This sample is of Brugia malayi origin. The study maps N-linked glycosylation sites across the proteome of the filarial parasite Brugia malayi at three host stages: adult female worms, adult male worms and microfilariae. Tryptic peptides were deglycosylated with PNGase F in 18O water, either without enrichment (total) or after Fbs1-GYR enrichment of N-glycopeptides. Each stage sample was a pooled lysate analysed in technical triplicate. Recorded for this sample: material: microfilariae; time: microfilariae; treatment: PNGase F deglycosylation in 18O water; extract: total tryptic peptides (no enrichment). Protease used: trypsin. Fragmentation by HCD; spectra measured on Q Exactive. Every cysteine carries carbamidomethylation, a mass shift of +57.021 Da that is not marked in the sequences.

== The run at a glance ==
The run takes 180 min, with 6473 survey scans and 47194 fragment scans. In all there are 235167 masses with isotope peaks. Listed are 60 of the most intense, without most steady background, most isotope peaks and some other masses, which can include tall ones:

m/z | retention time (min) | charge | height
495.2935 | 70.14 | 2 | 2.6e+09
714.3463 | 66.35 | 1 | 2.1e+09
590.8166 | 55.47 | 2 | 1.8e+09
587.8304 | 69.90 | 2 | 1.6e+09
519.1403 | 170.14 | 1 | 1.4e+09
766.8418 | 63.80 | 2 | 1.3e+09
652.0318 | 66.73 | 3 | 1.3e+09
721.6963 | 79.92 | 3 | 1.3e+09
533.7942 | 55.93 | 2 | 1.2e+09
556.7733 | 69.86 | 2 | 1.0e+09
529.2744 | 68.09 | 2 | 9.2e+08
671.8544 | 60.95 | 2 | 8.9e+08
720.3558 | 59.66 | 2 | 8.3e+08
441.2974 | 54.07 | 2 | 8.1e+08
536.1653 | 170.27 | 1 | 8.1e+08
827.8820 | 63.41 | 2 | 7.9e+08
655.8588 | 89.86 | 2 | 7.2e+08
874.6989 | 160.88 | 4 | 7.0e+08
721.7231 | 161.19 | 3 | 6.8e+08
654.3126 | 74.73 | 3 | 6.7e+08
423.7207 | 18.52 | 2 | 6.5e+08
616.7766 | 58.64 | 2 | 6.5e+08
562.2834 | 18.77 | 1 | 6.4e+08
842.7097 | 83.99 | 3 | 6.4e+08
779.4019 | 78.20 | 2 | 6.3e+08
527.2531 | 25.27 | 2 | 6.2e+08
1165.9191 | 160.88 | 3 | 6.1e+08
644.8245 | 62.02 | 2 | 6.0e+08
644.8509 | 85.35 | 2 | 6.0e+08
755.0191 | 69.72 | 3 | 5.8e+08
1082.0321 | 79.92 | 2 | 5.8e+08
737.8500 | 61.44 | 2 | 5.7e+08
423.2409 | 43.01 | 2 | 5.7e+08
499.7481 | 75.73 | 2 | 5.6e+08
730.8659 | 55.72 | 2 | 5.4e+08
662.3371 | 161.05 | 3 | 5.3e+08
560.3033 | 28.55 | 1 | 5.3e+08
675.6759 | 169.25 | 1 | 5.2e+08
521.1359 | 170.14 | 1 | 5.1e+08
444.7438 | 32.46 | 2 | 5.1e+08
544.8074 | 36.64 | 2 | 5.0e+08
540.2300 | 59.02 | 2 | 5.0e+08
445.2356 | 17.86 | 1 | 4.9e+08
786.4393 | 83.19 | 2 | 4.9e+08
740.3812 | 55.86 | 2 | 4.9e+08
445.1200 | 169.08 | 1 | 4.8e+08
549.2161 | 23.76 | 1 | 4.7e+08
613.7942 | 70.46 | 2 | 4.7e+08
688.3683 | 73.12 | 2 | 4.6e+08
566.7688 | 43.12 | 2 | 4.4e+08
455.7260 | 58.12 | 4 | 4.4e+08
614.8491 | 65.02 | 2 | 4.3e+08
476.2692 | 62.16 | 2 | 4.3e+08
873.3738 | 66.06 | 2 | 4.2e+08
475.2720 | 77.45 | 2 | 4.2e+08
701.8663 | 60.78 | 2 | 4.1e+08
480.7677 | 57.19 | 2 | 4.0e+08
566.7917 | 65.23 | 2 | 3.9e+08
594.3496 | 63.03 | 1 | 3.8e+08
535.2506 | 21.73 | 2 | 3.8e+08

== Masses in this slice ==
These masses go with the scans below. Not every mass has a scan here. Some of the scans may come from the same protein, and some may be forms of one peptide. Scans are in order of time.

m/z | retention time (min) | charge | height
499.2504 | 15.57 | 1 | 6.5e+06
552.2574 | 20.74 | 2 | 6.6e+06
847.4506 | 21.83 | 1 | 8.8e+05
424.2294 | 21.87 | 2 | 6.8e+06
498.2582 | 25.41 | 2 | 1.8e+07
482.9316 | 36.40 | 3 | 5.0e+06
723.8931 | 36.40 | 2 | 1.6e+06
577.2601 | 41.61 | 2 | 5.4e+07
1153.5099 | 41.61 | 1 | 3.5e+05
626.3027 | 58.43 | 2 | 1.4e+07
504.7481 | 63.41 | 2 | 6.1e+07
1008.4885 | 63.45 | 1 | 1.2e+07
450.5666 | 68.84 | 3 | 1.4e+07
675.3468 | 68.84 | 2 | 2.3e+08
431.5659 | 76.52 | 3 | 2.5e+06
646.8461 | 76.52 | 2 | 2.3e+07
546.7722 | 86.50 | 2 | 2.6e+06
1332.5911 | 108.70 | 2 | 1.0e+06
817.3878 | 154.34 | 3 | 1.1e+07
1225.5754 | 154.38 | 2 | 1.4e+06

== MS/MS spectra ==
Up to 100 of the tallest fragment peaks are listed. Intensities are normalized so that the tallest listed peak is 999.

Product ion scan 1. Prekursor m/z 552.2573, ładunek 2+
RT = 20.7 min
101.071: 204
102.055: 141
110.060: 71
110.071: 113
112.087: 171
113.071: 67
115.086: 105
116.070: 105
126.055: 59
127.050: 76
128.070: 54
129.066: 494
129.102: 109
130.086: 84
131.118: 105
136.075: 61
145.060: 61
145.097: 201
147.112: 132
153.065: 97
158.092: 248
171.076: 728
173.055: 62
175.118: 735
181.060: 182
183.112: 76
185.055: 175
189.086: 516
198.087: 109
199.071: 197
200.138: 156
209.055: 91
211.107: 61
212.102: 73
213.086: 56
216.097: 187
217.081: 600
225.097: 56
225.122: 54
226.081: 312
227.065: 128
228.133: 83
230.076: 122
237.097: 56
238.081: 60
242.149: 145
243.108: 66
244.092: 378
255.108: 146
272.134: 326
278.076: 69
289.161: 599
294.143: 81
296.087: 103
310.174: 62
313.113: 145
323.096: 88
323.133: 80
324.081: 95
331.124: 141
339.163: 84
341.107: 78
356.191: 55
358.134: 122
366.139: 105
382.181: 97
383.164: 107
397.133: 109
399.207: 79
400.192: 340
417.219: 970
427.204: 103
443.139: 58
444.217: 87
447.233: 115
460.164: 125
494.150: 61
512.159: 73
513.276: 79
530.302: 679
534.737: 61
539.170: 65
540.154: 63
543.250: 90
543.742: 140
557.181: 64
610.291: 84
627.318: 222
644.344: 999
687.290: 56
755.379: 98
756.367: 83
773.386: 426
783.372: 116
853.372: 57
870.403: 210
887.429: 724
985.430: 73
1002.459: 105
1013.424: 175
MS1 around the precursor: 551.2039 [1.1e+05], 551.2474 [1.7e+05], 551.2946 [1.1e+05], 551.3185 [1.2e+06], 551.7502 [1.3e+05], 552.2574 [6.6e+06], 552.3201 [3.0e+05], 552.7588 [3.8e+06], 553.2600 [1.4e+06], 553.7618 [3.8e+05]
Call: TDNENLQNR - almost certain, 99%
From: MARVEL domain-containing protein (Bm17681, A0A4E9FLI8)
Annotation:
| m/z | ion |
|---|---|
| 644.344 | y5 |
| 417.219 | y3 |
| 175.118 | y1 |
| 887.429 | y7 |
| 530.302 | y4 |
| 217.081 | b2 |
| 289.161 | y2 |
| 189.086 | a2 |
| 773.386 | y6 |
| 244.092 | internal-NE |
| 400.192 | y3-NH3 |
| 272.134 | y2-NH3 |
| 226.081 | internal-NE-H2O |
| 158.092 | y1-NH3 |
| 627.318 | y5-NH3 |
| 870.403 | y7-NH3 |
| 101.071 | Imm-Q |
| 199.071 | b2-H2O |
| 216.097 | internal-NE-CO |
| 112.087 | Imm-R-NH3 |
| 200.138 | internal-NL-CO |
| 313.113 | b3-H2O |
| 242.149 | internal-LQ |
| 102.055 | Imm-E |
| 331.124 | b3 |
| 543.742 | precursor-NH3^2 |
| 460.164 | b4 |
| 230.076 | internal-DN |
| 358.134 | internal-NEN |
| 1002.459 | y8 |
| 755.379 | y6-H2O |
| 543.250 | precursor-H2O^2 |
| 444.217 | y7^2 |
| 756.367 | y6-NH3 |
| 228.133 | internal-NL |
| 399.207 | y3-H2O |
| 513.276 | y4-NH3 |
| 985.430 | y8-NH3 |
| 243.108 | internal-QN |
| 557.181 | b5-NH3 |
| 443.139 | b4-NH3 |
| 687.290 | b6 |
| 356.191 | internal-NLQ |

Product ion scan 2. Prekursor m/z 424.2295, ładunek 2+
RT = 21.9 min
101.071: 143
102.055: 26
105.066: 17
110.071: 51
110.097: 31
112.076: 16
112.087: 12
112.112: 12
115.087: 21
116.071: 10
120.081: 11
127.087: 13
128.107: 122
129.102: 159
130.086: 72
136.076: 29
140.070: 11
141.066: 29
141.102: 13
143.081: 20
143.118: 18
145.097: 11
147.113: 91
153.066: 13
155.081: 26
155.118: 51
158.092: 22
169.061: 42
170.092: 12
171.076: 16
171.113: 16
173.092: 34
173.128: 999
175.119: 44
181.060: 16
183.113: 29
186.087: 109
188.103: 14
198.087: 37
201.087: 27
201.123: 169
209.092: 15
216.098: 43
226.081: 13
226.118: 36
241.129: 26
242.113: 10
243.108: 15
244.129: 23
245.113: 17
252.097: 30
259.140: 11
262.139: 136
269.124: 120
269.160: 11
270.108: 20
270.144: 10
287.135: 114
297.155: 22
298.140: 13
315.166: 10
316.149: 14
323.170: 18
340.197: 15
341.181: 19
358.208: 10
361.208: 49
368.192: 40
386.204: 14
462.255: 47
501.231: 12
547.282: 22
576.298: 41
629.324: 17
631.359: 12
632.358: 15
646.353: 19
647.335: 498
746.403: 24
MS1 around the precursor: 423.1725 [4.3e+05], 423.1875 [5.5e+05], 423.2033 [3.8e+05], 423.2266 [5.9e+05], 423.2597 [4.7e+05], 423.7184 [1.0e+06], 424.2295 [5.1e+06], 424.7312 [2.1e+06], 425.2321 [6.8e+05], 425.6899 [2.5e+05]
Call: TVANTVDK - almost certain, 99%
From: BMA-PAT-10, isoform c (Bma-pat-10, A0A1I9G673)
Annotation:
| m/z | ion |
|---|---|
| 173.128 | a2 |
| 647.335 | y6 |
| 201.123 | b2 |
| 129.102 | y1-H2O |
| 262.139 | y2 |
| 269.124 | internal-ANT-H2O |
| 287.135 | internal-ANT |
| 186.087 | internal-AN |
| 147.113 | y1 |
| 130.086 | y1-NH3 |
| 361.208 | y3 |
| 462.255 | y4 |
| 216.098 | internal-NT |
| 576.298 | y5 |
| 368.192 | b4-H2O |
| 198.087 | internal-NT-H2O |
| 183.113 | b2-H2O |
| 746.403 | y7 |
| 244.129 | y2-H2O |
| 158.092 | internal-AN-CO |
| 143.118 | internal-VA-CO |
| 629.324 | y6-H2O |
| 245.113 | y2-NH3 |
| 171.113 | internal-VA |
| 386.204 | b4 |
| 316.149 | internal-TVD |
| 188.103 | internal-NT-CO |
| 298.140 | internal-TVD-H2O |
| 358.208 | a4 |
| 315.166 | y6-H2O^2 |

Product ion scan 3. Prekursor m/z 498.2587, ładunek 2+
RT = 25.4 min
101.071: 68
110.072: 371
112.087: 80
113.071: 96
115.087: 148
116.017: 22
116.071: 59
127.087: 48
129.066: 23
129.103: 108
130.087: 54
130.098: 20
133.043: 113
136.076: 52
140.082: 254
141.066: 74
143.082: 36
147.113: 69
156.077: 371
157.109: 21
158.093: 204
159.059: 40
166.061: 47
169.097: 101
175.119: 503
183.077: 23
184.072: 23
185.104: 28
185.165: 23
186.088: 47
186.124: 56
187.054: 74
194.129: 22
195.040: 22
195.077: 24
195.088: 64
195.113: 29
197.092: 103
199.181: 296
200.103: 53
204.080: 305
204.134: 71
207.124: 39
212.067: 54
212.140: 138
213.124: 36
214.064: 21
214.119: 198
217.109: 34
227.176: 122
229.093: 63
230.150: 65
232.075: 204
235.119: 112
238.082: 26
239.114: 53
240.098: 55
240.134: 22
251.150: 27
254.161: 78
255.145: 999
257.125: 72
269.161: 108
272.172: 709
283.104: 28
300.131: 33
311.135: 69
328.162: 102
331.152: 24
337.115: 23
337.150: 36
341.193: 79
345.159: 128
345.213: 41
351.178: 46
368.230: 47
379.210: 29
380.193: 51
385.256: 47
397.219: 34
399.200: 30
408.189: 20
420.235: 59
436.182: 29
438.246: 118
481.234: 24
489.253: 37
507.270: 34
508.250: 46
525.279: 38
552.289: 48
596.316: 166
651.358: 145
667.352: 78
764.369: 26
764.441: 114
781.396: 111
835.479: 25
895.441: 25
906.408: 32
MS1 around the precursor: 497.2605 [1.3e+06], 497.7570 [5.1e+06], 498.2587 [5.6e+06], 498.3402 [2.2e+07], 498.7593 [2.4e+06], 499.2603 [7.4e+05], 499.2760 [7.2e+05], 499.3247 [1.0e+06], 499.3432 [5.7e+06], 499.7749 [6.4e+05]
Call: CAIVNPHGK - almost certain, 99%
From: BMA-DIM-1 (bma-dim-1, A0A0K0J5A2)
Annotation:
| m/z | ion |
|---|---|
| 110.072 | Imm-H |
| 204.080 | a2 |
| 232.075 | b2 |
| 651.358 | y6 |
| 345.159 | b3 |
| 438.246 | y4 |
| 764.441 | y7 |
| 133.043 | a1 |
| 129.103 | y1-H2O |
| 341.193 | y3 |
| 204.134 | y2 |
| 147.113 | y1 |
| 420.235 | y4-H2O |
| 186.124 | y2-H2O |
| 130.087 | y1-NH3 |
| 552.289 | y5 |
| 489.253 | precursor-H2O^2 |
| 835.479 | y8 |
| 214.064 | b2-H2O |

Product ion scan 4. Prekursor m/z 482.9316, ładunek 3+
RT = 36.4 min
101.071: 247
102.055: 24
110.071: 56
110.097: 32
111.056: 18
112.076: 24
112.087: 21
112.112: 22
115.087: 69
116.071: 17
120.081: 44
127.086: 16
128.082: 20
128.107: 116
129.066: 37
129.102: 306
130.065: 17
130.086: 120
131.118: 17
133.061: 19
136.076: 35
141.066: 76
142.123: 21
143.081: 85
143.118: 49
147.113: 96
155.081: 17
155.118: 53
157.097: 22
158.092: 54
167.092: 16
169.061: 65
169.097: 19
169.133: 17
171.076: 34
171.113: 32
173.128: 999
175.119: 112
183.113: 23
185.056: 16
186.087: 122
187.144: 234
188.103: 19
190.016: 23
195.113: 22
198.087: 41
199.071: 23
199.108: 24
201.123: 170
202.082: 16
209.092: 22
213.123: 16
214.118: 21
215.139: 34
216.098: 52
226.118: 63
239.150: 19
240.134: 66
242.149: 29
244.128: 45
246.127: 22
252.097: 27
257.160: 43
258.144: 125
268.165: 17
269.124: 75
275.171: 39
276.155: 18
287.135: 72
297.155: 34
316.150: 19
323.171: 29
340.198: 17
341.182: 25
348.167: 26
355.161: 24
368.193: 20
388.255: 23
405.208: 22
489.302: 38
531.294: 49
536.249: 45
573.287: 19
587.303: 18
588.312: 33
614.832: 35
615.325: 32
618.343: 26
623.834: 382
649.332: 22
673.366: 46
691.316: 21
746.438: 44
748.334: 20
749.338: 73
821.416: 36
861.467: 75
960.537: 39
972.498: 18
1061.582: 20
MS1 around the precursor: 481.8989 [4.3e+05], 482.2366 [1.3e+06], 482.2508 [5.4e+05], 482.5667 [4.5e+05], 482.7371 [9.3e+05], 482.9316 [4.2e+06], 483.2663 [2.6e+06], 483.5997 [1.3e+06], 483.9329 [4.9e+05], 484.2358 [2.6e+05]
Relative to scan 2, the neutral mass is about 599.33 Da heavier. The peaks in common include that scan's b2 and y1. Moved by the same mass: scan 2's y2 to 861.467 (y7 here), y3 to 960.537 (y8 here), y4 to 1061.582 (y9 here).
Call: TVANTVDKETLQK - almost certain, 99%
From: BMA-PAT-10, isoform c (Bma-pat-10, A0A1I9G673)
Annotation:
| m/z | ion |
|---|---|
| 173.128 | a2 |
| 623.834 | y11^2 |
| 129.102 | y1-H2O |
| 101.071 | Imm-Q |
| 187.144 | internal-TL-CO |
| 201.123 | b2 |
| 258.144 | y2-NH3 |
| 186.087 | internal-AN |
| 130.086 | y1-NH3 |
| 147.113 | y1 |
| 269.124 | internal-ANT-H2O |
| 861.467 | y7 |
| 287.135 | internal-ANT |
| 158.092 | internal-AN-CO |
| 216.098 | internal-NT |
| 531.294 | y9^2 |
| 143.118 | internal-VA-CO |
| 673.366 | y12^2 |
| 244.128 | internal-DK |
| 746.438 | y6 |
| 257.160 | y2-H2O |
| 198.087 | internal-NT-H2O |
| 960.537 | y8 |
| 275.171 | y2 |
| 489.302 | y4 |
| 614.832 | y11-H2O^2 |
| 215.139 | internal-TL |
| 588.312 | y10^2 |
| 615.325 | y11-NH3^2 |
| 171.113 | internal-VA |
| 242.149 | internal-LQ |
| 618.343 | y5 |
| 102.055 | Imm-E |
| 183.113 | b2-H2O |
| 388.255 | y3 |
| 1061.582 | y9 |
| 368.193 | b4-H2O |
| 316.150 | internal-TVD |
| 188.103 | internal-NT-CO |

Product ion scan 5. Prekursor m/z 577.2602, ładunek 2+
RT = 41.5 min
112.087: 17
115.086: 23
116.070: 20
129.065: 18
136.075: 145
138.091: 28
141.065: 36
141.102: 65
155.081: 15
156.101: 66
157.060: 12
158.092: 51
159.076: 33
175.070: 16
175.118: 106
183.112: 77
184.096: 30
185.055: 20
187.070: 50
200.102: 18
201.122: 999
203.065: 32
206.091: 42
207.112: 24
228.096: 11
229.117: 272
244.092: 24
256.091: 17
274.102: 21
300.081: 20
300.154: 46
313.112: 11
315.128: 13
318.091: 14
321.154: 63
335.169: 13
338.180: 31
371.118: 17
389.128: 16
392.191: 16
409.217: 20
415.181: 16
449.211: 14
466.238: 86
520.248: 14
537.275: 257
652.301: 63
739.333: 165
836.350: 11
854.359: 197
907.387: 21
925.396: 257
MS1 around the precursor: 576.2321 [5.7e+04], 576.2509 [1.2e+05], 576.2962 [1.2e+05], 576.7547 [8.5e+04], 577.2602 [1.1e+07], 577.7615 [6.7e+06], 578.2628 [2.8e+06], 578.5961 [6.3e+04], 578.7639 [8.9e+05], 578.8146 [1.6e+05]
Call: DLADSDAGAYR - almost certain, 99%
From: BMA-DIM-1 (bma-dim-1, A0A0K0J5A2)
Annotation:
| m/z | ion |
|---|---|
| 201.122 | a2 |
| 229.117 | b2 |
| 537.275 | y5 |
| 925.396 | y9 |
| 854.359 | y8 |
| 739.333 | y7 |
| 136.075 | Imm-Y |
| 175.118 | y1 |
| 466.238 | y4 |
| 652.301 | y6 |
| 321.154 | y2-NH3 |
| 158.092 | y1-NH3 |
| 187.070 | internal-AD |
| 300.154 | b3 |
| 159.076 | internal-AD-CO |
| 203.065 | internal-DS |
| 338.180 | y2 |
| 244.092 | internal-DAG |
| 907.387 | y9-H2O |
| 274.102 | internal-ADS |
| 300.081 | internal-DSD-H2O |
| 185.055 | internal-DS-H2O |
| 409.217 | y3 |
| 129.065 | internal-AG |
| 200.102 | internal-AGA |
| 256.091 | internal-ADS-H2O |
| 112.087 | Imm-R-NH3 |
| 389.128 | internal-ADSD |
| 415.181 | b4 |
| 175.070 | internal-DS-CO |
| 392.191 | y3-NH3 |
| 449.211 | y4-NH3 |
| 318.091 | internal-DSD |
| 520.248 | y5-NH3 |
| 315.128 | internal-DAGA |
| 836.350 | y8-H2O |

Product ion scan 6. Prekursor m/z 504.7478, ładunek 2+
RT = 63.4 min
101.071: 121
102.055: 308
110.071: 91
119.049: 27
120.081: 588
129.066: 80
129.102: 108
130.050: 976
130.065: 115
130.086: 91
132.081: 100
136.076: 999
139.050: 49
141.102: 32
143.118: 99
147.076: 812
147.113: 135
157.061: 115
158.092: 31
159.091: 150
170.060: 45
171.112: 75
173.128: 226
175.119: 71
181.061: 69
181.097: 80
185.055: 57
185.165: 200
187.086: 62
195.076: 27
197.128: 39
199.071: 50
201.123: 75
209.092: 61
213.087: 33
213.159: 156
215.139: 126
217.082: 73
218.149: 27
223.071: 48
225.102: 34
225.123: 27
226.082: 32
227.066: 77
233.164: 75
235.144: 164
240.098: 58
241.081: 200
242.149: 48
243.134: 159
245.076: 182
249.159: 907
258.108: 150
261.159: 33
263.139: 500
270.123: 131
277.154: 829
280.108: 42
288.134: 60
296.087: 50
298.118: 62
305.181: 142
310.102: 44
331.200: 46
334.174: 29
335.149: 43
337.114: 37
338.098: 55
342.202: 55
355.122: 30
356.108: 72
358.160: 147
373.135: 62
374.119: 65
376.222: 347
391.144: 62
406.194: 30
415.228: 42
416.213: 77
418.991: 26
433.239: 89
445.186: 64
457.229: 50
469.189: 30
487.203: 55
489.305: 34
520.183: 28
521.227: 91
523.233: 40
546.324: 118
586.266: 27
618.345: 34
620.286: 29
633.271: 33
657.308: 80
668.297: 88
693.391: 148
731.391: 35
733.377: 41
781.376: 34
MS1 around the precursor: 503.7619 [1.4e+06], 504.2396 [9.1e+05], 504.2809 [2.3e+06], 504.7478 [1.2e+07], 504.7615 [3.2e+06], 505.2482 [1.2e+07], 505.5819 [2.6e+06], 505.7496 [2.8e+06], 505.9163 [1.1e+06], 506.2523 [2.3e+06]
Call: IYVLEDEQ - almost certain, 99%
From: Paramyosin (Bma-unc-15, A0A4E9FKB1)
Annotation:
| m/z | ion |
|---|---|
| 136.076 | Imm-Y |
| 130.050 | y1-NH3 |
| 249.159 | a2 |
| 277.154 | b2 |
| 147.076 | y1 |
| 263.139 | internal-YV |
| 376.222 | b3 |
| 102.055 | Imm-E |
| 185.165 | internal-VL-CO |
| 245.076 | internal-ED |
| 235.144 | internal-YV-CO |
| 243.134 | internal-LE |
| 213.159 | internal-VL |
| 258.108 | y2-H2O |
| 358.160 | internal-LED |
| 215.139 | internal-LE-CO |
| 101.071 | Imm-Q |
| 129.066 | y1-H2O |
| 227.066 | internal-ED-H2O |
| 217.082 | internal-ED-CO |
| 374.119 | y3-NH3 |
| 373.135 | y3-H2O |
| 391.144 | y3 |
| 487.203 | internal-LEDE |
| 342.202 | internal-VLE |
| 457.229 | internal-VLED |
| 733.377 | b6 |
| 489.305 | b4 |
| 618.345 | b5 |
| 633.271 | y5 |
| 520.183 | y4 |
| 225.123 | internal-LE-H2O |

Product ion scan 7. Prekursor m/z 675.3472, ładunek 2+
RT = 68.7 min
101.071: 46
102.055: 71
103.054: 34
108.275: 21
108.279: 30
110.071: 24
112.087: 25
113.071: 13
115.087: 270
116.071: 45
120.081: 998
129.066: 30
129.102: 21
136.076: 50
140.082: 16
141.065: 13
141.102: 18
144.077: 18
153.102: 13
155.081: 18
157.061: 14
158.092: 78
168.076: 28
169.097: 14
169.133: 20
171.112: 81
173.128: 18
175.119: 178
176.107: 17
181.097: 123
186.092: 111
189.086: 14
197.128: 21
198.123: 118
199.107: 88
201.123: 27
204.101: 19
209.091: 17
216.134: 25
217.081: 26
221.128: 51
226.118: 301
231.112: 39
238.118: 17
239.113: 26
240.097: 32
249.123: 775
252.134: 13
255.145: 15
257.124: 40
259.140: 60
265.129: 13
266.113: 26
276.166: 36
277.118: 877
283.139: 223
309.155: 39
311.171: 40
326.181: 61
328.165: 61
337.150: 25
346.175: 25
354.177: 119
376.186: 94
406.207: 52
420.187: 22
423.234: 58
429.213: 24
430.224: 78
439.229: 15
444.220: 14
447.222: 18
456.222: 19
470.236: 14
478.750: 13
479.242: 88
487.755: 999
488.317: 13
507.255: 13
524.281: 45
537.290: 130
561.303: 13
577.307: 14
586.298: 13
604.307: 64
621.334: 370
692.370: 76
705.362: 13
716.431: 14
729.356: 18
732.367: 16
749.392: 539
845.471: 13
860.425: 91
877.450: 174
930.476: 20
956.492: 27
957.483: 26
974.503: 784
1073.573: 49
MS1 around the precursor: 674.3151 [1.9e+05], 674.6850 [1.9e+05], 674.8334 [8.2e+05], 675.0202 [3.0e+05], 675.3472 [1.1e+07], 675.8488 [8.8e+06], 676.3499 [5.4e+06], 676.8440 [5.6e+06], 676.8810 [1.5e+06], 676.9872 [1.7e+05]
Call: FEVPQGAPTFTR - almost certain, 99%
From: BMA-DIM-1 (bma-dim-1, A0A0K0J5A2)
Annotation:
| m/z | ion |
|---|---|
| 487.755 | y9^2 |
| 120.081 | Imm-F |
| 277.118 | b2 |
| 974.503 | y9 |
| 249.123 | a2 |
| 749.392 | y7 |
| 621.334 | y5 |
| 226.118 | internal-PQ |
| 283.139 | internal-PQG |
| 175.119 | y1 |
| 877.450 | y8 |
| 537.290 | y10^2 |
| 181.097 | internal-PT-H2O |
| 354.177 | internal-PQGA |
| 198.123 | internal-PQ-CO |
| 376.186 | b3 |
| 860.425 | y8-NH3 |
| 479.242 | y9-NH3^2 |
| 199.107 | internal-PT |
| 171.112 | internal-PT-CO |
| 158.092 | y1-NH3 |
| 430.224 | y8-H2O^2 |
| 692.370 | y6 |
| 102.055 | Imm-E |
| 604.307 | y5-NH3 |
| 328.165 | internal-PTF-H2O |
| 259.140 | y2-NH3 |
| 423.234 | y3 |
| 406.207 | y3-NH3 |
| 1073.573 | y10 |
| 101.071 | Imm-Q |
| 524.281 | y4 |
| 257.124 | internal-QGA |
| 276.166 | y2 |
| 129.066 | internal-GA |
| 956.492 | y9-H2O |
| 957.483 | y9-NH3 |
| 112.087 | Imm-R-NH3 |
| 346.175 | internal-PTF |
| 197.128 | internal-VP |
| 169.133 | internal-VP-CO |
| 729.356 | b7 |
| 141.102 | internal-AP-CO |
| 447.222 | internal-PTFT |
| 732.367 | y7-NH3 |
| 439.229 | y8^2 |
| 169.097 | internal-AP |
| 507.255 | y4-NH3 |
| 478.750 | y9-H2O^2 |

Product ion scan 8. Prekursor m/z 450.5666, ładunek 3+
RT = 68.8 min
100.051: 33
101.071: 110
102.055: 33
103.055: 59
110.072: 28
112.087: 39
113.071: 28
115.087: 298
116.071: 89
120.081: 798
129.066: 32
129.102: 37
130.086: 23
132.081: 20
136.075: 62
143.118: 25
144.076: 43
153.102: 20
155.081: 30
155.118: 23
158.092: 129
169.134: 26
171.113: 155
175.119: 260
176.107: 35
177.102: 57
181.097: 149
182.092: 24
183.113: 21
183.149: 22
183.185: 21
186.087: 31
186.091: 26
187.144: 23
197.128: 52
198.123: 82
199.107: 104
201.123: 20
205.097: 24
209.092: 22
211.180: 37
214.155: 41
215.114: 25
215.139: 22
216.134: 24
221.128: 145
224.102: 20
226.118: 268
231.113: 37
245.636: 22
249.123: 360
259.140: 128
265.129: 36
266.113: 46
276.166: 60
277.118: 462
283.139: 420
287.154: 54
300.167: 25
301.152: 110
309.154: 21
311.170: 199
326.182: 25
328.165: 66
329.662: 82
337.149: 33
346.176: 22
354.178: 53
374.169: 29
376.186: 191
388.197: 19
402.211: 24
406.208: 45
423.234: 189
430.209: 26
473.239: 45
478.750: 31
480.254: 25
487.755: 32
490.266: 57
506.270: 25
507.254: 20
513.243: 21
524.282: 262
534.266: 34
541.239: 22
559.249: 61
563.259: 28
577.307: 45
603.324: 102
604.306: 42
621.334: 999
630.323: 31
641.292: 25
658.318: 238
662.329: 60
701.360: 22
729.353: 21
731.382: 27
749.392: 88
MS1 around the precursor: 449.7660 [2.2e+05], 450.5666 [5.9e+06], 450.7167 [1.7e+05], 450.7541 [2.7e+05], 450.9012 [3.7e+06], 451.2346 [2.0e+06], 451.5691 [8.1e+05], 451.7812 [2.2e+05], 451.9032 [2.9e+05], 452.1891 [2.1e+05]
Same neutral mass as scan 7, at another charge and at about the same time. Shared peaks include that scan's b7, y1, y2, y3, y4, y5, y7 and y9^2.
Call: FEVPQGAPTFTR - almost certain, 99%
From: BMA-DIM-1 (bma-dim-1, A0A0K0J5A2)
Annotation:
| m/z | ion |
|---|---|
| 621.334 | y5 |
| 120.081 | Imm-F |
| 277.118 | b2 |
| 283.139 | internal-PQG |
| 249.123 | a2 |
| 226.118 | internal-PQ |
| 524.282 | y4 |
| 175.119 | y1 |
| 658.318 | b6 |
| 311.170 | y5^2 |
| 376.186 | b3 |
| 423.234 | y3 |
| 171.113 | internal-PT-CO |
| 181.097 | internal-PT-H2O |
| 158.092 | y1-NH3 |
| 259.140 | y2-NH3 |
| 101.071 | Imm-Q |
| 199.107 | internal-PT |
| 603.324 | y5-H2O |
| 749.392 | y7 |
| 198.123 | internal-PQ-CO |
| 328.165 | internal-PTF-H2O |
| 276.166 | y2 |
| 354.178 | internal-PQGA |
| 197.128 | internal-VP |
| 473.239 | b4 |
| 406.208 | y3-NH3 |
| 604.306 | y5-NH3 |
| 112.087 | Imm-R-NH3 |
| 102.055 | Imm-E |
| 129.066 | internal-GA |
| 487.755 | y9^2 |
| 186.087 | internal-QG |
| 630.323 | a6 |
| 478.750 | y9-H2O^2 |
| 731.382 | y7-H2O |
| 169.134 | internal-VP-CO |
| 506.270 | y4-H2O |
| 641.292 | b6-NH3 |
| 346.176 | internal-PTF |
| 701.360 | a7 |
| 729.353 | b7 |
| 507.254 | y4-NH3 |

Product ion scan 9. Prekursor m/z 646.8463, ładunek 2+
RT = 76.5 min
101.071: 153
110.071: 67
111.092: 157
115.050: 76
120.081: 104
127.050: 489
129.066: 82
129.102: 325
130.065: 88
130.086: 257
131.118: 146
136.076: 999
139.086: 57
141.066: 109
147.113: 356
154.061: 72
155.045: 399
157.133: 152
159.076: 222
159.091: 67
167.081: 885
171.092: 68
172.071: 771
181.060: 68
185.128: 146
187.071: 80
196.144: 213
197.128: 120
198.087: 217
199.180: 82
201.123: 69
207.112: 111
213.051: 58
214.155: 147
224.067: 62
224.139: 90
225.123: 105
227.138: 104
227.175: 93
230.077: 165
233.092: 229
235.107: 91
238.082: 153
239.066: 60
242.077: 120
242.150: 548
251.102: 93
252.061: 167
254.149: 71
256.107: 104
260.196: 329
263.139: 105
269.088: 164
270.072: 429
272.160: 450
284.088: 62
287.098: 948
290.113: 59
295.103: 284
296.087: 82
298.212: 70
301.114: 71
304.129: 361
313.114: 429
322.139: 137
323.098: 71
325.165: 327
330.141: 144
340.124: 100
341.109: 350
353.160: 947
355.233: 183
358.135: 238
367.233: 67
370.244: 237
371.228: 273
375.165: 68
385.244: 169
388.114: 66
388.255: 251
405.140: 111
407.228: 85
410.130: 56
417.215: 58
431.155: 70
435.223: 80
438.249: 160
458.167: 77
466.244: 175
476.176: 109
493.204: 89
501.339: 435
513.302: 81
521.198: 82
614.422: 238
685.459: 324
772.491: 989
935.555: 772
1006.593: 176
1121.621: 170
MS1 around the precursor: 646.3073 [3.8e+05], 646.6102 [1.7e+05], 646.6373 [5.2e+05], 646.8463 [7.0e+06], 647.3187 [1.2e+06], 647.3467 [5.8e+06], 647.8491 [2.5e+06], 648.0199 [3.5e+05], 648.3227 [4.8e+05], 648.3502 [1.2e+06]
Call: GNDAYSAILQIK - almost certain, 99%
From: BMA-DIM-1 (bma-dim-1, A0A0K0J5A2)
Annotation:
| m/z | ion |
|---|---|
| 136.076 | Imm-Y |
| 772.491 | y7 |
| 287.098 | b3 |
| 935.555 | y8 |
| 172.071 | b2 |
| 242.150 | internal-LQ |
| 272.160 | internal-SAI |
| 501.339 | y4 |
| 270.072 | b3-NH3 |
| 155.045 | b2-NH3 |
| 304.129 | internal-AYS-H2O |
| 147.113 | y1 |
| 341.109 | b4-NH3 |
| 260.196 | y2 |
| 129.102 | y1-H2O |
| 685.459 | y6 |
| 371.228 | y3-NH3 |
| 130.086 | y1-NH3 |
| 388.255 | y3 |
| 614.422 | y5 |
| 358.135 | b4 |
| 370.244 | y3-H2O |
| 233.092 | internal-YS-H2O |
| 159.076 | internal-SA |
| 355.233 | internal-ILQ |
| 1006.593 | y9 |
| 1121.621 | y10 |
| 385.244 | internal-SAIL |
| 230.077 | internal-ND |
| 269.088 | b3-H2O |
| 101.071 | Imm-Q |
| 157.133 | internal-AI-CO |
| 214.155 | internal-LQ-CO |
| 185.128 | internal-AI |
| 330.141 | a4 |
| 322.139 | internal-AYS |
| 207.112 | internal-AY-CO |
| 141.066 | internal-SA-H2O |
| 340.124 | b4-H2O |
| 227.175 | internal-IL |
| 251.102 | internal-YS |
| 235.107 | internal-AY |
| 493.204 | a5 |
| 521.198 | b5 |
| 199.180 | internal-IL-CO |
| 435.223 | internal-YSAI |
| 187.071 | internal-DA |
| 154.061 | b2-H2O |
| 254.149 | internal-SAI-H2O |
| 301.114 | internal-NDA |
| 298.212 | internal-AIL |

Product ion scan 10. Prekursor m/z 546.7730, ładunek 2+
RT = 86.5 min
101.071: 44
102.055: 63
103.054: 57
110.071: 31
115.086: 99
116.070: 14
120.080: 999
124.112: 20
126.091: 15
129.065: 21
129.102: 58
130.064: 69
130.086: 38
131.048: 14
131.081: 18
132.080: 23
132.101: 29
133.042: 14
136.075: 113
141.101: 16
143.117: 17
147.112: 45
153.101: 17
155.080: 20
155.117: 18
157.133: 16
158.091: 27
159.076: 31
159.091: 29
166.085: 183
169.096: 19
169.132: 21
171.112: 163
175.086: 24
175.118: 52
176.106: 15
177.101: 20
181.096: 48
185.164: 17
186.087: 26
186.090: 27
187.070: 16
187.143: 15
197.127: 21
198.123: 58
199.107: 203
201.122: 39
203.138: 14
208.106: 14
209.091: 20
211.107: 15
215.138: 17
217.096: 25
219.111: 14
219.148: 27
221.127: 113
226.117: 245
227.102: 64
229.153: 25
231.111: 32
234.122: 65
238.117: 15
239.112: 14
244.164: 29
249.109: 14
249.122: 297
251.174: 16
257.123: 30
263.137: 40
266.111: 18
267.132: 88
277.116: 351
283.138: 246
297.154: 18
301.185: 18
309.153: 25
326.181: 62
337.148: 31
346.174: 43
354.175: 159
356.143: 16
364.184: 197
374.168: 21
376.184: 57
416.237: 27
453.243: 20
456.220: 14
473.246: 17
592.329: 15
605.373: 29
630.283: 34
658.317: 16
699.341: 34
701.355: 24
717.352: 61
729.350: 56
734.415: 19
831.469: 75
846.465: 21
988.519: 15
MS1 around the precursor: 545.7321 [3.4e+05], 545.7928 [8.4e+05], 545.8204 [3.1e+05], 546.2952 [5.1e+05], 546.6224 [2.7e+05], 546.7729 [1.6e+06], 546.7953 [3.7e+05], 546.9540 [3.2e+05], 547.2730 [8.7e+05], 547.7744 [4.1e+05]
Compared with scan 8, this peptide measures about 257.15 Da lighter. Recurring here: that scan's b2, b3, b6 and b7. Shifted by that mass: scan 8's y3 to 166.085 (y1 here), y4 to 267.132 (y2 here), y5 to 364.184 (y3 here).
Call: FEVPQGAPTF - almost certain, 99%
From: BMA-DIM-1 (bma-dim-1, A0A0K0J5A2)
Annotation:
| m/z | ion |
|---|---|
| 120.080 | Imm-F |
| 277.116 | b2 |
| 249.122 | a2 |
| 283.138 | internal-PQG |
| 226.117 | internal-PQ |
| 199.107 | internal-PT |
| 364.184 | y3 |
| 166.085 | y1 |
| 171.112 | internal-PT-CO |
| 354.175 | internal-PQGA |
| 267.132 | y2 |
| 102.055 | Imm-E |
| 717.352 | y7 |
| 198.123 | internal-PQ-CO |
| 376.184 | b3 |
| 729.350 | b7 |
| 181.096 | internal-PT-H2O |
| 101.071 | Imm-Q |
| 346.174 | y3-H2O |
| 699.341 | y7-H2O |
| 257.123 | internal-QGA |
| 158.091 | internal-QG-CO |
| 186.087 | internal-QG |
| 701.355 | a7 |
| 169.132 | internal-VP-CO |
| 197.127 | internal-VP |
| 129.065 | internal-GA |
| 169.096 | internal-AP |
| 141.101 | internal-AP-CO |
| 658.317 | b6 |

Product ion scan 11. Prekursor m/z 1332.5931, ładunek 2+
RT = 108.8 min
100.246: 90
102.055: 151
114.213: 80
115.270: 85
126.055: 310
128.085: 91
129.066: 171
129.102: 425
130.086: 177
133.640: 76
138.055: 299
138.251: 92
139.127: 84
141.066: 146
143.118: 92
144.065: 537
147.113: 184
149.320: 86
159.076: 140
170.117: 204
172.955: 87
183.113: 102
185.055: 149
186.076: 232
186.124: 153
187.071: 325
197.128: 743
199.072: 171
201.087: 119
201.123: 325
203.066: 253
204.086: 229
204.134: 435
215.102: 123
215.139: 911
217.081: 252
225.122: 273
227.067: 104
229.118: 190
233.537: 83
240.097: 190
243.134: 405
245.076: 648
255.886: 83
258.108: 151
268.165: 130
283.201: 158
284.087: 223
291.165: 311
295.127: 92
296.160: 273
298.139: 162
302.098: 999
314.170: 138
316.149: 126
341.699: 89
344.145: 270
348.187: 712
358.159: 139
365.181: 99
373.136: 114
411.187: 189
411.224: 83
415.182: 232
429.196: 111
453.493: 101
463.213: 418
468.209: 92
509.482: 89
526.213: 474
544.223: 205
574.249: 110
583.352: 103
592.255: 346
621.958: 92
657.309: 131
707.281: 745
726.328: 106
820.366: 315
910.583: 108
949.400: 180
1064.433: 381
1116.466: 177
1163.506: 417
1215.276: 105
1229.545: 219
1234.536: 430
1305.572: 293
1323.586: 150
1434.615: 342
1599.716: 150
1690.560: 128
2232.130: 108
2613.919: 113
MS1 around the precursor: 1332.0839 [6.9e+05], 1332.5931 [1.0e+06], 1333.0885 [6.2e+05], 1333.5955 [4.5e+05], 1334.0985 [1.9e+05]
Call: EIADDLSDEQLEAAVDEIDEDGSGK with an M+1 precursor - almost certain, 99%
From: BMA-PAT-10, isoform c (Bma-pat-10, A0A1I9G673)
Annotation:
| m/z | ion |
|---|---|
| 302.098 | internal-ADD |
| 215.139 | a2 |
| 707.281 | y7 |
| 348.187 | y4 |
| 245.076 | internal-DE |
| 526.213 | b5-H2O |
| 204.134 | y2 |
| 1234.536 | y12 |
| 129.102 | y1-H2O |
| 463.213 | y5 |
| 1163.506 | y11 |
| 243.134 | b2 |
| 1064.433 | y10 |
| 592.255 | y6 |
| 1434.615 | y14 |
| 201.123 | internal-LS |
| 187.071 | internal-AD |
| 820.366 | y8 |
| 291.165 | y3 |
| 1305.572 | y13 |
| 225.122 | b2-H2O |
| 296.160 | b3-H2O |
| 344.145 | internal-DDL |
| 203.066 | internal-SD |
| 217.081 | internal-DE-CO |
| 415.182 | internal-IADD |
| 1229.545 | b11 |
| 544.223 | b5 |
| 240.097 | internal-EQ-H2O |
| 229.118 | internal-DL |
| 411.187 | b4-H2O |
| 147.113 | y1 |
| 949.400 | y9 |
| 1116.466 | b10 |
| 130.086 | y1-NH3 |
| 298.139 | internal-DLS-H2O |
| 186.124 | y2-H2O |
| 258.108 | internal-EQ |
| 102.055 | a1 |
| 1599.716 | b15 |
| 1323.586 | precursor-NH3^2 |
| 185.055 | internal-SD-H2O |
| 159.076 | internal-AD-CO |
| 358.159 | internal-DEI |
| 314.170 | b3 |
| 657.309 | b6 |
| 316.149 | internal-DLS |
| 215.102 | internal-VD |
| 201.087 | internal-EA |
| 373.136 | internal-DEQ |
| 429.196 | b4 |
| 574.249 | y6-H2O |
| 726.328 | b7-H2O |
| 227.067 | internal-DE-H2O |
| 183.113 | internal-LS-H2O |

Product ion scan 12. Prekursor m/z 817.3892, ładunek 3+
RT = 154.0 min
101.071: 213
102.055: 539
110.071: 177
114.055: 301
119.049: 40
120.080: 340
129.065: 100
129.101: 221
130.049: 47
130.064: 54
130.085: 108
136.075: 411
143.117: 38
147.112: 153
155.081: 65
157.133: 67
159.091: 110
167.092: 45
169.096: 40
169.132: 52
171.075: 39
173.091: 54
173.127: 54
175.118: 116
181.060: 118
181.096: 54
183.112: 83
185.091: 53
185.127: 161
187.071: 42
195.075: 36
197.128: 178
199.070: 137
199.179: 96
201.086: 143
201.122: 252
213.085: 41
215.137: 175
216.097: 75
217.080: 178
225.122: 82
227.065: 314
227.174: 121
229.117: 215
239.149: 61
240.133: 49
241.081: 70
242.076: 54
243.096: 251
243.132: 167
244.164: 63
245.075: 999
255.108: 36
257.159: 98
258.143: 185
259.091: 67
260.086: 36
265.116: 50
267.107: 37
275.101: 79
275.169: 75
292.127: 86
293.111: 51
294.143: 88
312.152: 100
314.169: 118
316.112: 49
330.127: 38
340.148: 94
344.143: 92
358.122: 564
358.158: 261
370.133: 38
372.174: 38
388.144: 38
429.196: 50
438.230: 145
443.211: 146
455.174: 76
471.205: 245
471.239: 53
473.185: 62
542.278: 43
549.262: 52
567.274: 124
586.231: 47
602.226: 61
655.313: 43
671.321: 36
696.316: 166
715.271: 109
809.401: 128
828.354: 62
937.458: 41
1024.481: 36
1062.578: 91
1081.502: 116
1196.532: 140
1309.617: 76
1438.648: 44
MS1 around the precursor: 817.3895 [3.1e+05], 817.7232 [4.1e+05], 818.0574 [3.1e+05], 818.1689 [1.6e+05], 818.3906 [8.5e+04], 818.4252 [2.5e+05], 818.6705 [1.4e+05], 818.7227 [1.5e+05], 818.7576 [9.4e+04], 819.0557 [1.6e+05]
Call: [+42.0106]-AEDIDEILAEIDGSQIEEYQK - almost certain, 99%
From: BMA-PAT-10, isoform c (Bma-pat-10, A0A1I9G673)
Annotation:
| m/z | ion |
|---|---|
| 358.122 | b3 |
| 102.055 | Imm-E |
| 136.075 | Imm-Y |
| 114.055 | b1 |
| 358.158 | internal-EDI |
| 243.096 | b2 |
| 471.205 | b4 |
| 129.101 | y1-H2O |
| 101.071 | Imm-Q |
| 258.143 | y2-NH3 |
| 696.316 | y5 |
| 147.112 | y1 |
| 443.211 | a4 |
| 438.230 | y3 |
| 1196.532 | y10 |
| 809.401 | y6 |
| 567.274 | y4 |
| 314.169 | internal-LAE |
| 1081.502 | y9 |
| 715.271 | b6 |
| 130.085 | y1-NH3 |
| 257.159 | y2-H2O |
| 340.148 | y5-NH3^2 |
| 344.143 | internal-DID |
| 1309.617 | y11 |
| 275.169 | y2 |
| 828.354 | b7 |
| 473.185 | internal-EDID |
| 242.076 | internal-DGS-H2O |
| 471.239 | internal-IDEI |
| 549.262 | y4-H2O |
| 429.196 | internal-AEID |
| 586.231 | b5 |
| 1438.648 | y12 |
| 655.313 | y11^2 |
| 937.458 | y7 |
| 330.127 | a3 |
| 388.144 | internal-DGSQ |
| 372.174 | internal-IEE |
| 1024.481 | y8 |
| 260.086 | internal-DGS |

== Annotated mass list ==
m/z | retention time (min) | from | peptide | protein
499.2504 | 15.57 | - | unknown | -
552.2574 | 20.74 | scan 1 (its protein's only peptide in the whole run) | TDNENLQNR | MARVEL domain-containing protein (A0A4E9FLI8) (rests on one peptide)
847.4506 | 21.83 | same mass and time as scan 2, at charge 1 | TVANTVDK | Bma-pat-10
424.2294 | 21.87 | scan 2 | TVANTVDK | Bma-pat-10
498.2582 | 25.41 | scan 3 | CAIVNPHGK | bma-dim-1
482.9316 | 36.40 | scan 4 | TVANTVDKETLQK | Bma-pat-10
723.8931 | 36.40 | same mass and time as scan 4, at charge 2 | TVANTVDKETLQK | Bma-pat-10
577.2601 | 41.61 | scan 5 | DLADSDAGAYR | bma-dim-1
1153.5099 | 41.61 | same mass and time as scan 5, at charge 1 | DLADSDAGAYR | bma-dim-1
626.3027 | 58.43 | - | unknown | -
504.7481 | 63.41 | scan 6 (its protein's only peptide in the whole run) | IYVLEDEQ | Bma-unc-15 (rests on one peptide)
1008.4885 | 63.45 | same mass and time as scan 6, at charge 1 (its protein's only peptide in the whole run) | IYVLEDEQ | Bma-unc-15 (rests on one peptide)
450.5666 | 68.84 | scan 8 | FEVPQGAPTFTR | bma-dim-1
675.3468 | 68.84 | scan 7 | FEVPQGAPTFTR | bma-dim-1
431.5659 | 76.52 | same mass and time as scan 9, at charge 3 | GNDAYSAILQIK | bma-dim-1
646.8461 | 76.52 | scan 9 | GNDAYSAILQIK | bma-dim-1
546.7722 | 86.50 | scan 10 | FEVPQGAPTF | bma-dim-1
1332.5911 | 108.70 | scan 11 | EIADDLSDEQLEAAVDEIDEDGSGK with an M+1 precursor | Bma-pat-10
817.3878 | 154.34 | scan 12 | [+42.0106]-AEDIDEILAEIDGSQIEEYQK | Bma-pat-10
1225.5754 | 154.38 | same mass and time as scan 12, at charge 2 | [+42.0106]-AEDIDEILAEIDGSQIEEYQK | Bma-pat-10

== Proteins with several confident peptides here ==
- Scans 2, 4, 11 and 12: 4 peptides of BMA-PAT-10, isoform c (Bma-pat-10, A0A1I9G673). These scans cover residues 20-40, 100-112 and 140-164 of its 179 residues.
- Scans 3, 5, 7, 8, 9 and 10: 5 peptides of BMA-DIM-1 (bma-dim-1, A0A0K0J5A2). These scans cover residues 60-91 and 201-212 of its 321 residues.